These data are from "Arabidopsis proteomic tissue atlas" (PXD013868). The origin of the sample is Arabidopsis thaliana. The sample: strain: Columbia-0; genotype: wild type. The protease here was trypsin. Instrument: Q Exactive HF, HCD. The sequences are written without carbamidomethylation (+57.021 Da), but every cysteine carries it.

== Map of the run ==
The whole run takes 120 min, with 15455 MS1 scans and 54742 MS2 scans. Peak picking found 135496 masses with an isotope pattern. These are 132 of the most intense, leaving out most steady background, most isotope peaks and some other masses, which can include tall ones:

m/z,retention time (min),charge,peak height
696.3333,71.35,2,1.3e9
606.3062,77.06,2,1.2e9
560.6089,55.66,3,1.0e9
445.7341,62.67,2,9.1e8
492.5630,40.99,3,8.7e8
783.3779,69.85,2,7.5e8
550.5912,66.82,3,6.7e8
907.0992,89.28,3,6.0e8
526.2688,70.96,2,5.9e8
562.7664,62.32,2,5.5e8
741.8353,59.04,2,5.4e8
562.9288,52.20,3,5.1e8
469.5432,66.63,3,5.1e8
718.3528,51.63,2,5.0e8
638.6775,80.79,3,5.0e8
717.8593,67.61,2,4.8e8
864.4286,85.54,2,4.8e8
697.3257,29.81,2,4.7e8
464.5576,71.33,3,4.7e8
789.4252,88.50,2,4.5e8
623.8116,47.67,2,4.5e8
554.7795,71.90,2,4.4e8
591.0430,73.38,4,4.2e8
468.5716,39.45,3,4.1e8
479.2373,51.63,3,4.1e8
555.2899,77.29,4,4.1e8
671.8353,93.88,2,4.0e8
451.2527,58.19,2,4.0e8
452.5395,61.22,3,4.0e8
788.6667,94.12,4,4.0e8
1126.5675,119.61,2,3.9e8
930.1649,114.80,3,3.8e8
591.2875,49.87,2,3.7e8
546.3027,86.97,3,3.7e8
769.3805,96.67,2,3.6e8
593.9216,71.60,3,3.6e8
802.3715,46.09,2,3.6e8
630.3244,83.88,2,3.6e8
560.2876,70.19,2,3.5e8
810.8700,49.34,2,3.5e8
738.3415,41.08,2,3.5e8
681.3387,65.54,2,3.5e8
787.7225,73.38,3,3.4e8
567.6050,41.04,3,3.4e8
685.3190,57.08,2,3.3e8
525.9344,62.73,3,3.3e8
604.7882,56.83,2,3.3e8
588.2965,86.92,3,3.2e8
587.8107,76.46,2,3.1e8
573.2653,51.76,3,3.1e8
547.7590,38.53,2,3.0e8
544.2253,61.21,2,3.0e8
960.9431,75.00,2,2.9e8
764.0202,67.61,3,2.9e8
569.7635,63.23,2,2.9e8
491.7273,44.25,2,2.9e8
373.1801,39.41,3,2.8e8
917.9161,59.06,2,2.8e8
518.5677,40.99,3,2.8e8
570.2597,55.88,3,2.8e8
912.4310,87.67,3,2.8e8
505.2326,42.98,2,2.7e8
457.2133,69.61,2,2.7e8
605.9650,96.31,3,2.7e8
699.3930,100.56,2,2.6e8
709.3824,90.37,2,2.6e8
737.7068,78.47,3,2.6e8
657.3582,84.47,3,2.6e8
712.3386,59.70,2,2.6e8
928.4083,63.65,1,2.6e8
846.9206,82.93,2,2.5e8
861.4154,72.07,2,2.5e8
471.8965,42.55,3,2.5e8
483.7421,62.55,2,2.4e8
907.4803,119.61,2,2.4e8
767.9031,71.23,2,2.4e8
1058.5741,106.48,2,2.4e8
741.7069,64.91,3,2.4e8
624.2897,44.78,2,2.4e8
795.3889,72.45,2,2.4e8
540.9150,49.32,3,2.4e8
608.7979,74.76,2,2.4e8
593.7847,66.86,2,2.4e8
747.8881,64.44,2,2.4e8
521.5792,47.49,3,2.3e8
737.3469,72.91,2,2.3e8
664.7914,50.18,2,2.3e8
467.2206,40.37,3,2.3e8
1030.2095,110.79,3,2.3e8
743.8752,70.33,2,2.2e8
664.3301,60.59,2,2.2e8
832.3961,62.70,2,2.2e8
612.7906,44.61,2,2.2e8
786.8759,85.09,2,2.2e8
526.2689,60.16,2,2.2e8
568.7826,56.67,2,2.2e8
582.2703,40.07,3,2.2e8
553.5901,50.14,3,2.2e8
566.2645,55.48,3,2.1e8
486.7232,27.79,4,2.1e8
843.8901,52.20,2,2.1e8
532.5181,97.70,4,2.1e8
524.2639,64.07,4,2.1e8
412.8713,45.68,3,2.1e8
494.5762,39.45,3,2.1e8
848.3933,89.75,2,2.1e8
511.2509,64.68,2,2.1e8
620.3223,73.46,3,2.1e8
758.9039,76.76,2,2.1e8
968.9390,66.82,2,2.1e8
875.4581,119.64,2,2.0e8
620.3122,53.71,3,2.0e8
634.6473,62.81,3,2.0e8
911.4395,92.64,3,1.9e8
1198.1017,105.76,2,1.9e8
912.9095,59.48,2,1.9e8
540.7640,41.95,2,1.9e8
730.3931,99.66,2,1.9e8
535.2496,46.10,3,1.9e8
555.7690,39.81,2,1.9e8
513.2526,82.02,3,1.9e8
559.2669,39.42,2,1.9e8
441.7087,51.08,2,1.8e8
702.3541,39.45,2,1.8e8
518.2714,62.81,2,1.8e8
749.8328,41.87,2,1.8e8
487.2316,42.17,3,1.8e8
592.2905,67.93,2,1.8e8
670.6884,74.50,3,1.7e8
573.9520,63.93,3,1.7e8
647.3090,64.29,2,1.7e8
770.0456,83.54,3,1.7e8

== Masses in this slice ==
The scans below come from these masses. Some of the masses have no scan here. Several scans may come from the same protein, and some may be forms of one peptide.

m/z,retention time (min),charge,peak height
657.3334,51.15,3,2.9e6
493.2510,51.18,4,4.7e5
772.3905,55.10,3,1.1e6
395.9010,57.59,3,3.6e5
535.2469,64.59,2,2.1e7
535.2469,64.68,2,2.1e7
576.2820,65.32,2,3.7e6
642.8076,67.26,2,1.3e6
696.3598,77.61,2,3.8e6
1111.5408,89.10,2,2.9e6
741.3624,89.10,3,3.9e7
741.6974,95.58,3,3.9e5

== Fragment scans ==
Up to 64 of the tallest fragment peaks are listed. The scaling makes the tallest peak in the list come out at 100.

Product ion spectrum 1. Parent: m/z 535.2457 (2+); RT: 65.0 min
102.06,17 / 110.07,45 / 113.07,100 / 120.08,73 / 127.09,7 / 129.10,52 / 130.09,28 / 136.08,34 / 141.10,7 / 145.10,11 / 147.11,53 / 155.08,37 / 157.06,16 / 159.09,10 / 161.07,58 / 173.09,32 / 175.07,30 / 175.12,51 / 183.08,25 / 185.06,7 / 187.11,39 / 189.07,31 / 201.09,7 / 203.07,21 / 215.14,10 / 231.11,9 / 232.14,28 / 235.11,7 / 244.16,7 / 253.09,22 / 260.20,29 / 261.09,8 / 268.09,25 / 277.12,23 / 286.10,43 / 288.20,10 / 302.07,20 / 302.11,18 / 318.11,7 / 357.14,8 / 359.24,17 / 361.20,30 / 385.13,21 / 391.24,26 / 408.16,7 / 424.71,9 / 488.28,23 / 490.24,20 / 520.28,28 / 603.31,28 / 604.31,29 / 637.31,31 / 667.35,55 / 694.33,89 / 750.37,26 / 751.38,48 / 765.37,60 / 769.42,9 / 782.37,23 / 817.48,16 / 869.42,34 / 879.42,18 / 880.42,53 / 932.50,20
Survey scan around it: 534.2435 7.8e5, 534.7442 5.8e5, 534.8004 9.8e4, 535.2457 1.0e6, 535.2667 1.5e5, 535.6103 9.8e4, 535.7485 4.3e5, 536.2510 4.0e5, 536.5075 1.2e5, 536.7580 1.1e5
Rank 1: EASDFEMLK - 99%
Source protein: DDB1- and CUL4-associated factor homolog 1 (DCAF1, Q9M086)
Matched peaks: 102.06 -> a1, 120.08 -> immonium F, 129.10 -> y1-18, 130.09 -> y1-17, 147.11 -> y1, 173.09 -> a2, 183.08 -> b2-18, 201.09 -> b2, 260.20 -> y2, 385.13 -> b4-18, 391.24 -> y3, 408.16 -> FEM internal, 520.28 -> y4, 667.35 -> y5, 782.37 -> y6

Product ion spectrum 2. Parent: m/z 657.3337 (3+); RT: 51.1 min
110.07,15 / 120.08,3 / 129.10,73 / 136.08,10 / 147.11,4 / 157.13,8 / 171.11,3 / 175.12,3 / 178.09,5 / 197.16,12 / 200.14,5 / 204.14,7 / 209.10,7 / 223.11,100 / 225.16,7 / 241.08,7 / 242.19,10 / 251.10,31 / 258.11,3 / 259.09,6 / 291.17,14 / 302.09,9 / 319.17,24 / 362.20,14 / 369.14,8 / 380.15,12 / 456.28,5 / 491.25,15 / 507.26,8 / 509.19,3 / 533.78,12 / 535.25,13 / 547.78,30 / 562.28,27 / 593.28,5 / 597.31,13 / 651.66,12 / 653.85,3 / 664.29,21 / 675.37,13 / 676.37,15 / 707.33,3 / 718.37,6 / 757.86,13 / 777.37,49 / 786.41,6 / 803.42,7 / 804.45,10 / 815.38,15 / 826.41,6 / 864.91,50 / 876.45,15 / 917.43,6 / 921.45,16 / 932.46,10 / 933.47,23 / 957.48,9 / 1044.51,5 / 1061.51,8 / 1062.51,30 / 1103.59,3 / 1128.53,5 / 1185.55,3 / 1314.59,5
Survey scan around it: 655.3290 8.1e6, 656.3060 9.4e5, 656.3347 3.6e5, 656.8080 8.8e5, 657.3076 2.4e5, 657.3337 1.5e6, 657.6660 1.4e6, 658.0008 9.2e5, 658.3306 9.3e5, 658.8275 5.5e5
Rank 1: KIVDTVEGDHVLETDSGR - 99%
Source protein: DDB1- and CUL4-associated factor homolog 1 (DCAF1, Q9M086)
Matched peaks: 110.07 -> immonium H, 175.12 -> y1, 225.16 -> b2-17, 242.19 -> b2, 319.17 -> y3, 456.28 -> b4, 507.26 -> y9^2, 535.25 -> y5, 547.78 -> b10^2, 593.28 -> y11^2, 597.31 -> b11^2, 651.66 -> parent-17^3, 653.85 -> b12^2, 664.29 -> y6, 707.33 -> y13^2, 718.37 -> b13^2, 757.86 -> y14^2, 777.37 -> y7, 815.38 -> y15^2, 826.41 -> b15^2, 864.91 -> y16^2, 876.45 -> y8, 921.45 -> y17^2, 957.48 -> b9, 1128.53 -> y10, 1185.55 -> y11, 1314.59 -> y12
Another precursor seems to contribute: SYEEQLAEASGK [z=2] - 147.11 -> y1, 204.14 -> y2, 251.10 -> b2, 291.17 -> y3, 362.20 -> y4, 380.15 -> b3, 491.25 -> y5, 509.19 -> b4, 562.28 -> y6, 675.37 -> y7, 803.42 -> y8, 932.46 -> y9, 1061.51 -> y10

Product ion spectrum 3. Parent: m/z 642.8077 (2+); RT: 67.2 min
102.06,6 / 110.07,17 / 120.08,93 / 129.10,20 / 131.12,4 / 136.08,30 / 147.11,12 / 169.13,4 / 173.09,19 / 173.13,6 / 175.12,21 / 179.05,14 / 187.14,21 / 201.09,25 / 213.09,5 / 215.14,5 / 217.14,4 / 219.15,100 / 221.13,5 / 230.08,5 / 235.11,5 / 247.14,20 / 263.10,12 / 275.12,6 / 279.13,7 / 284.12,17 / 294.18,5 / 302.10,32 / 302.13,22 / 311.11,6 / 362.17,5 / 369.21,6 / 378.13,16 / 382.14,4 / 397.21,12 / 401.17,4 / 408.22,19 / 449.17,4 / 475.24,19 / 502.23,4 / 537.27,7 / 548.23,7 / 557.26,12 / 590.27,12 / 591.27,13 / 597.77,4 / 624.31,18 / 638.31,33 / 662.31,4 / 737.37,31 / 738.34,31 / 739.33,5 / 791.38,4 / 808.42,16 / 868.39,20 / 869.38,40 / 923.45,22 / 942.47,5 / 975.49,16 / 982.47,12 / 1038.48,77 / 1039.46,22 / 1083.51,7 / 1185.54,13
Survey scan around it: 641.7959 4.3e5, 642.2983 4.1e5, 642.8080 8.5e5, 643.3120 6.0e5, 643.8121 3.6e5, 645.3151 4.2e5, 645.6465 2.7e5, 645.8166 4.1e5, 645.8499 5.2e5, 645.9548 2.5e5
Rank 1: VFDDAVTENFK - 99%
Source protein: DDB1- and CUL4-associated factor homolog 1 (DCAF1, Q9M086)
Matched peaks: 102.06 -> immonium E, 120.08 -> immonium F, 129.10 -> y1-18, 147.11 -> y1, 219.15 -> a2, 235.11 -> FD-28 internal, 247.14 -> b2, 263.10 -> FD internal, 294.18 -> y2, 302.10 -> DDA internal, 362.17 -> b3, 378.13 -> FDD internal, 408.22 -> y3, 449.17 -> FDDA internal, 537.27 -> y4, 548.23 -> b5, 638.31 -> y5, 737.37 -> y6, 808.42 -> y7, 923.45 -> y8, 1038.48 -> y9, 1185.54 -> y10

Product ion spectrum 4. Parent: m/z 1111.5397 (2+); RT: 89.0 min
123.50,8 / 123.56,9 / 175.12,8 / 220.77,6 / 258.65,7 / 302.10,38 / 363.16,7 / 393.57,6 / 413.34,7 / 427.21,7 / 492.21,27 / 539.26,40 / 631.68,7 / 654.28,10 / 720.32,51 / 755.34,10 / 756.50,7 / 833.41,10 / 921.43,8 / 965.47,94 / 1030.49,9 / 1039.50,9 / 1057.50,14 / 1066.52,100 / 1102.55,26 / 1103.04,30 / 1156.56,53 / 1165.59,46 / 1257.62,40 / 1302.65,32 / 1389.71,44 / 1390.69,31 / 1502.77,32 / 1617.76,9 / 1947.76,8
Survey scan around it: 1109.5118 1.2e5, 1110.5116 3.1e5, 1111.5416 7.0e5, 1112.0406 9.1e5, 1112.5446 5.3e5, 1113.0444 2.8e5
Rank 1: TGGFELDISHVTPLTDNYSR - 99%
Source protein: Nuclear pore complex protein NUP96 (NUP96, Q8LLD0)
Matched peaks: 175.12 -> y1, 363.16 -> b4, 492.21 -> b5, 539.26 -> y4, 654.28 -> y5, 720.32 -> b7, 755.34 -> y6, 833.41 -> b8, 965.47 -> y8, 1039.50 -> b10-18, 1057.50 -> b10, 1066.52 -> y9, 1102.55 -> parent-18^2, 1103.04 -> parent-17^2, 1156.56 -> b11, 1165.59 -> y10, 1257.62 -> b12, 1302.65 -> y11, 1502.77 -> y13, 1617.76 -> y14

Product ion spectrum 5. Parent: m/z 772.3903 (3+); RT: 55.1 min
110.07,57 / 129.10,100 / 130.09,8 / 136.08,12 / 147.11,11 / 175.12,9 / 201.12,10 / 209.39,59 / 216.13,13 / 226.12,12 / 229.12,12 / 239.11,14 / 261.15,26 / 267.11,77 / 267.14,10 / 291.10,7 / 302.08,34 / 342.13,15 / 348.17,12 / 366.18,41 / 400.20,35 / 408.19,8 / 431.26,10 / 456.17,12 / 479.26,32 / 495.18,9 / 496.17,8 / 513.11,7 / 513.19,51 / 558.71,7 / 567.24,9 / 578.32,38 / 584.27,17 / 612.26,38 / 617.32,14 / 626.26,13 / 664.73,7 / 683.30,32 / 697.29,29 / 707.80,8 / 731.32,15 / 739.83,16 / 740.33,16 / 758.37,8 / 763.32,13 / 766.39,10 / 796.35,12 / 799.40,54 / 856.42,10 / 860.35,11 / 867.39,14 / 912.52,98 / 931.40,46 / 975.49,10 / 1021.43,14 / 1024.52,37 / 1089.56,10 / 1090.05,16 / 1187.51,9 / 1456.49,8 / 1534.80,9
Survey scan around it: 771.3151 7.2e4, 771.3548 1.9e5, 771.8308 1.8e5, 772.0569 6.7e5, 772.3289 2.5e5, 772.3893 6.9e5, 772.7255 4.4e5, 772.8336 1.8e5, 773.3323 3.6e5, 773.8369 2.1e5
Rank 1: HEVIVYDDESSKPVVGEGLNK at M+1 - 99%
Source protein: Nuclear pore complex protein NUP96 (NUP96, Q8LLD0)
Matched peaks: 110.07 -> immonium H, 129.10 -> y1-18, 130.09 -> y1-17, 136.08 -> immonium Y, 147.11 -> y1, 216.13 -> y4^2, 239.11 -> a2, 261.15 -> y2, 267.11 -> b2, 348.17 -> b3-18, 366.18 -> b3, 431.26 -> y4, 479.26 -> b4, 578.32 -> b5, 617.32 -> y6, 856.42 -> b7, 912.52 -> y9, 1024.52 -> y19^2, 1187.51 -> b10

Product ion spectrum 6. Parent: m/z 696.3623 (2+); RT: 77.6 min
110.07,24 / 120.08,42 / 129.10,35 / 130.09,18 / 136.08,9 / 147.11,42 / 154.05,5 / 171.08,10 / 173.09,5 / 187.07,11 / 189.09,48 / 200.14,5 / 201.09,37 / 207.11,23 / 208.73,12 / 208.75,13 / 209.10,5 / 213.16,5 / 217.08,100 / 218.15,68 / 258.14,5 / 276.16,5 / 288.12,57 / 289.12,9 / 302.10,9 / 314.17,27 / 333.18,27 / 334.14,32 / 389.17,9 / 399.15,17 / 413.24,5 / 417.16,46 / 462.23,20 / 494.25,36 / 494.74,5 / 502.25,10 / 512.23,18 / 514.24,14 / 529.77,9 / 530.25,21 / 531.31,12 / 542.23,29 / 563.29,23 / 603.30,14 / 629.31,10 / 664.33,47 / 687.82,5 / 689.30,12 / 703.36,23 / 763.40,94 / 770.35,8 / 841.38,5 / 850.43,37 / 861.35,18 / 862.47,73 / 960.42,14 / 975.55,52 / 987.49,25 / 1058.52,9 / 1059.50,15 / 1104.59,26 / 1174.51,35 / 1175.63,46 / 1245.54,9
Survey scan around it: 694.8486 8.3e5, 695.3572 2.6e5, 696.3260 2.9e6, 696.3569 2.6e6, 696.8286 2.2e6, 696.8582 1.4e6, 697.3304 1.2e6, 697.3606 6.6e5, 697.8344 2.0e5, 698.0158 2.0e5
Rank 1: SEAELVVTTWEK - 90%
Source protein: CID domain-containing protein (At5g65180, A0A178UAS8)
Matched peaks: 129.10 -> y1-18, 130.09 -> y1-17, 147.11 -> y1, 173.09 -> EA-28 internal, 189.09 -> a2, 201.09 -> EA internal, 213.16 -> LV internal, 217.08 -> b2, 258.14 -> y2-18, 276.16 -> y2, 288.12 -> b3, 314.17 -> AEL internal, 389.17 -> a4, 399.15 -> b4-18, 413.24 -> AELV internal, 417.16 -> b4, 462.23 -> y3, 502.25 -> a5, 512.23 -> b5-18, 530.25 -> b5, 563.29 -> y4, 629.31 -> b6, 664.33 -> y5, 763.40 -> y6, 862.47 -> y7, 975.55 -> y8, 1104.59 -> y9, 1175.63 -> y10
Another precursor seems to contribute: DAFAHFGDVVDAK [z=2] - 187.07 -> b2, 218.15 -> y2, 333.18 -> y3, 334.14 -> b3, 531.31 -> y5, 542.23 -> b5, 689.30 -> b6, 703.36 -> y7, 850.43 -> y8, 960.42 -> b9, 987.49 -> y9, 1174.51 -> b11

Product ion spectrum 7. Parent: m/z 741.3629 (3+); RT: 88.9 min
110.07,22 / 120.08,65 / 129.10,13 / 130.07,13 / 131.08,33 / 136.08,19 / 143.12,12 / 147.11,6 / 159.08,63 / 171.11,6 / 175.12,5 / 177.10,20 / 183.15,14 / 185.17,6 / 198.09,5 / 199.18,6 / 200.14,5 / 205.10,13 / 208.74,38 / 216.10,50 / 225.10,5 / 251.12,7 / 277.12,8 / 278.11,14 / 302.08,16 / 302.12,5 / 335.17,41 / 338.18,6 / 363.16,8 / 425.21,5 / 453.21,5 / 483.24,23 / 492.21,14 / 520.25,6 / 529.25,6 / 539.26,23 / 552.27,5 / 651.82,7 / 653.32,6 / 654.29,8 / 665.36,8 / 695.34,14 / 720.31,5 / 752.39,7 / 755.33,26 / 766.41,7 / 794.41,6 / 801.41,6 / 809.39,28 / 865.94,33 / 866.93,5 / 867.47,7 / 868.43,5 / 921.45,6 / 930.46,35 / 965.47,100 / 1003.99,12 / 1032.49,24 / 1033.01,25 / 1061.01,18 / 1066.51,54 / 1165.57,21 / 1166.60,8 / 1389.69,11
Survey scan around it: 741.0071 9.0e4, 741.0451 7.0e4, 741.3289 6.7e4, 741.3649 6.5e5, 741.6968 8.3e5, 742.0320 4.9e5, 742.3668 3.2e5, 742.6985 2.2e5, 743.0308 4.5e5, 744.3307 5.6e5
The same neutral mass as scan 4, at another charge and at about the same time. Recurring here: that scan's b7, y1, y4, y5, y6, y8, y9 and y10.
Rank 1: TGGFELDISHVTPLTDNYSR - 99%
Source protein: Nuclear pore complex protein NUP96 (NUP96, Q8LLD0)
Matched peaks: 110.07 -> immonium H, 120.08 -> immonium F, 131.08 -> a2, 136.08 -> immonium Y, 159.08 -> b2, 175.12 -> y1, 177.10 -> GF-28 internal, 198.09 -> b3-18, 205.10 -> GF internal, 216.10 -> b3, 225.10 -> SH internal, 277.12 -> FE internal, 278.11 -> NY internal, 335.17 -> a4, 338.18 -> ISH internal, 363.16 -> b4, 425.21 -> y3, 453.21 -> DISH internal, 483.24 -> y8^2, 492.21 -> b5, 520.25 -> b10-18^2, 529.25 -> b10^2, 539.26 -> y4, 651.82 -> y11^2, 654.29 -> y5, 695.34 -> y12^2, 720.31 -> b7, 755.33 -> y6, 809.39 -> y14^2, 865.94 -> y15^2, 868.43 -> y7, 921.45 -> y16-18^2, 930.46 -> y16^2, 965.47 -> y8, 1003.99 -> y17^2, 1032.49 -> y18^2, 1061.01 -> y19^2, 1066.51 -> y9, 1165.57 -> y10, 1389.69 -> y12

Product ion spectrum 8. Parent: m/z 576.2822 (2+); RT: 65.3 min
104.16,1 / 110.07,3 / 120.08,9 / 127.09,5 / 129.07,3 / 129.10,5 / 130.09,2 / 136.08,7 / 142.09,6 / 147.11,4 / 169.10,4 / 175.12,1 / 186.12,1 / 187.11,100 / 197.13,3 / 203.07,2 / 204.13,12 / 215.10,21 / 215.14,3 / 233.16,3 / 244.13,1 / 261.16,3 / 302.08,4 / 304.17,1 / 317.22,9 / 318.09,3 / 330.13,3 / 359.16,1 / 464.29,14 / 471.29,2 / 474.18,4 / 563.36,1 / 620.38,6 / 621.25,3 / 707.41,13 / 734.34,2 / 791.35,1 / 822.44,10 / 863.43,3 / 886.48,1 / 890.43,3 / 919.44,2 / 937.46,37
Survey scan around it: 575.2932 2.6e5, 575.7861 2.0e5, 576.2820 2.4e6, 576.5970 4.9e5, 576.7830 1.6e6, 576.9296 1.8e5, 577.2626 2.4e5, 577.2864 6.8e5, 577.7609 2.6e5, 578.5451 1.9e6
Rank 1: DVDDSGVFLGK - 99%
Source protein: hypothetical protein (At5g22760, A0A7G2F9M6)
Matched peaks: 120.08 -> immonium F, 129.10 -> y1-18, 130.09 -> y1-17, 147.11 -> y1, 186.12 -> y2-18, 187.11 -> a2, 203.07 -> DS internal, 204.13 -> y2, 215.10 -> b2, 233.16 -> FL-28 internal, 244.13 -> SGV internal, 261.16 -> FL internal, 304.17 -> GVF internal, 317.22 -> y3, 318.09 -> DDS internal, 330.13 -> b3, 359.16 -> DSGV internal, 464.29 -> y4, 563.36 -> y5, 620.38 -> y6, 707.41 -> y7, 822.44 -> y8, 937.46 -> y9

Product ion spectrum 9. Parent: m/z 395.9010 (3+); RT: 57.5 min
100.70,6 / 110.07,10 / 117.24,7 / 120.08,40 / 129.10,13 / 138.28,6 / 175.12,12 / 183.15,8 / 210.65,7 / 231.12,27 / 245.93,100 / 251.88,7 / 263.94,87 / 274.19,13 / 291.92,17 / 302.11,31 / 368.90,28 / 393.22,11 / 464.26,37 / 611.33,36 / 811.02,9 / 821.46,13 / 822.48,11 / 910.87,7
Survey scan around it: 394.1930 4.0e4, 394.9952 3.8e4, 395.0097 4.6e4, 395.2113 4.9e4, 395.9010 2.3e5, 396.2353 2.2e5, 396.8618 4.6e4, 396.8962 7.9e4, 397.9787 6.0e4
Rank 1: VKHPLFAAFR - 99%
Source protein: DDB1- and CUL4-associated factor homolog 1 (DCAF1, Q9M086)
Matched peaks: 110.07 -> immonium H, 120.08 -> immonium F, 175.12 -> y1, 393.22 -> y3, 464.26 -> y4, 611.33 -> y5, 821.46 -> y7

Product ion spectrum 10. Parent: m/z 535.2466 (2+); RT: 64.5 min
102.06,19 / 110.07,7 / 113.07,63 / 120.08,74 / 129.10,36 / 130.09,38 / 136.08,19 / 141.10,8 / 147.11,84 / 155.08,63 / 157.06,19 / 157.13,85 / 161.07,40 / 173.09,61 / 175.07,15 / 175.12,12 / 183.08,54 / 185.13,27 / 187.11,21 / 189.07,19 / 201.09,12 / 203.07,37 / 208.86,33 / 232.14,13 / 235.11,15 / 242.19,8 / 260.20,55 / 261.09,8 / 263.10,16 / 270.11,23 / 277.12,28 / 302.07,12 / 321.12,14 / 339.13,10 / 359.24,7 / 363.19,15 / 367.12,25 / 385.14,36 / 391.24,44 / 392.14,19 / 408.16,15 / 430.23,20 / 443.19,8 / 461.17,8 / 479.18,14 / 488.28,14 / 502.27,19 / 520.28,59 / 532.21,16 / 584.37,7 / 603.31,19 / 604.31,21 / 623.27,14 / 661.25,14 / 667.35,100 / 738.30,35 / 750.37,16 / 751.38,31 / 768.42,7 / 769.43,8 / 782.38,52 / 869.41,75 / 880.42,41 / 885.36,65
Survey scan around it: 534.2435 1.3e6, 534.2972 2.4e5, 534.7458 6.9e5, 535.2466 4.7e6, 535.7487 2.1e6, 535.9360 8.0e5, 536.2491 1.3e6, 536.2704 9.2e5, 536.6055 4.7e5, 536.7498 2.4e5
The same precursor as scan 1. Shared peaks include that scan's b2, y1, y2, y3, y4, y5 and y6.
Rank 1: EASDFEMLK - 99%
Source protein: DDB1- and CUL4-associated factor homolog 1 (DCAF1, Q9M086)
Matched peaks: 102.06 -> a1, 120.08 -> immonium F, 129.10 -> y1-18, 130.09 -> y1-17, 147.11 -> y1, 173.09 -> a2, 175.07 -> SD-28 internal, 183.08 -> b2-18, 201.09 -> b2, 203.07 -> SD internal, 235.11 -> DF-28 internal, 242.19 -> y2-18, 260.20 -> y2, 261.09 -> EM internal, 263.10 -> DF internal, 270.11 -> b3-18, 277.12 -> FE internal, 385.14 -> b4-18, 391.24 -> y3, 392.14 -> DFE internal, 408.16 -> FEM internal, 479.18 -> SDFE internal, 502.27 -> y4-18, 520.28 -> y4, 532.21 -> b5-18, 661.25 -> b6-18, 667.35 -> y5, 782.38 -> y6, 869.41 -> y7

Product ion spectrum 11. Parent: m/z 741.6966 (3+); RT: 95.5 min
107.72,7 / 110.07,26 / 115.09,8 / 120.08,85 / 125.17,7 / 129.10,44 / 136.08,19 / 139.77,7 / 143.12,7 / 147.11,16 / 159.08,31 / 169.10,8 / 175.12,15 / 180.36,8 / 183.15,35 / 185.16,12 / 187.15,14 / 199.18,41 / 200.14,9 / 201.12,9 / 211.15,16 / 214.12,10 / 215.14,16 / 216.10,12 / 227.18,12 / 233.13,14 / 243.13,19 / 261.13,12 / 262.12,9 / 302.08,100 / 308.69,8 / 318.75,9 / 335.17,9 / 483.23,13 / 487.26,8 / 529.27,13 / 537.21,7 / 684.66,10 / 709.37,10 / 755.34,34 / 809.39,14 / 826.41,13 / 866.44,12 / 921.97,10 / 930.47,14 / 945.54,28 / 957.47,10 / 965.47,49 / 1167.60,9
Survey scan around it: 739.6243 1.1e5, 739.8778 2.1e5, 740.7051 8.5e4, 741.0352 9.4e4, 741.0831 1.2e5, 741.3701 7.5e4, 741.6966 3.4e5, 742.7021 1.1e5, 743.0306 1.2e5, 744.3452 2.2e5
Rank 1: TGGFELDISHVTPLTDNYSR at M+1 - 90%
Source protein: Nuclear pore complex protein NUP96 (NUP96, Q8LLD0)
Matched peaks: 110.07 -> immonium H, 120.08 -> immonium F, 136.08 -> immonium Y, 159.08 -> b2, 175.12 -> y1, 216.10 -> b3, 261.13 -> y4-18^2, 483.23 -> y8^2, 755.34 -> y6, 809.39 -> y14^2, 930.47 -> y16^2, 965.47 -> y8

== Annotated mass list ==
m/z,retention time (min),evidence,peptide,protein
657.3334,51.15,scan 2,KIVDTVEGDHVLETDSGR,DCAF1
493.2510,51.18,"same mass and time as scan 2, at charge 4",KIVDTVEGDHVLETDSGR,DCAF1
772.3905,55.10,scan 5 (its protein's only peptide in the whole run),HEVIVYDDESSKPVVGEGLNK at M+1,NUP96 (rests on one peptide)
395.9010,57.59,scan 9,VKHPLFAAFR,DCAF1
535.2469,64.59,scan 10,EASDFEMLK,DCAF1
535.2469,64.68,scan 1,EASDFEMLK,DCAF1
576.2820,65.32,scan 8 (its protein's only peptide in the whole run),DVDDSGVFLGK,hypothetical protein (A0A7G2F9M6) (rests on one peptide)
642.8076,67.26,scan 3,VFDDAVTENFK,DCAF1
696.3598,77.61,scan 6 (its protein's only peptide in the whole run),SEAELVVTTWEK,CID domain-containing protein (A0A178UAS8) (rests on one peptide)
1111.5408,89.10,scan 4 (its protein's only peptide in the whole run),TGGFELDISHVTPLTDNYSR,NUP96 (rests on one peptide)
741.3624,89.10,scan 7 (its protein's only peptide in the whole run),TGGFELDISHVTPLTDNYSR,NUP96 (rests on one peptide)
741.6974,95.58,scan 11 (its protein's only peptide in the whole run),TGGFELDISHVTPLTDNYSR at M+1,NUP96 (rests on one peptide)

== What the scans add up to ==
- Scans 1, 2, 3, 9 and 10: 4 peptides of DDB1- and CUL4-associated factor homolog 1 (DCAF1, Q9M086). These scans cover residues 154-164, 183-191, 260-277 and 1705-1714 of its 1883 residues.
- Scans 4, 5, 7 and 11: 2 peptides of Nuclear pore complex protein NUP96 (NUP96, Q8LLD0). These scans cover residues 112-132 and 342-361 of its 1046 residues.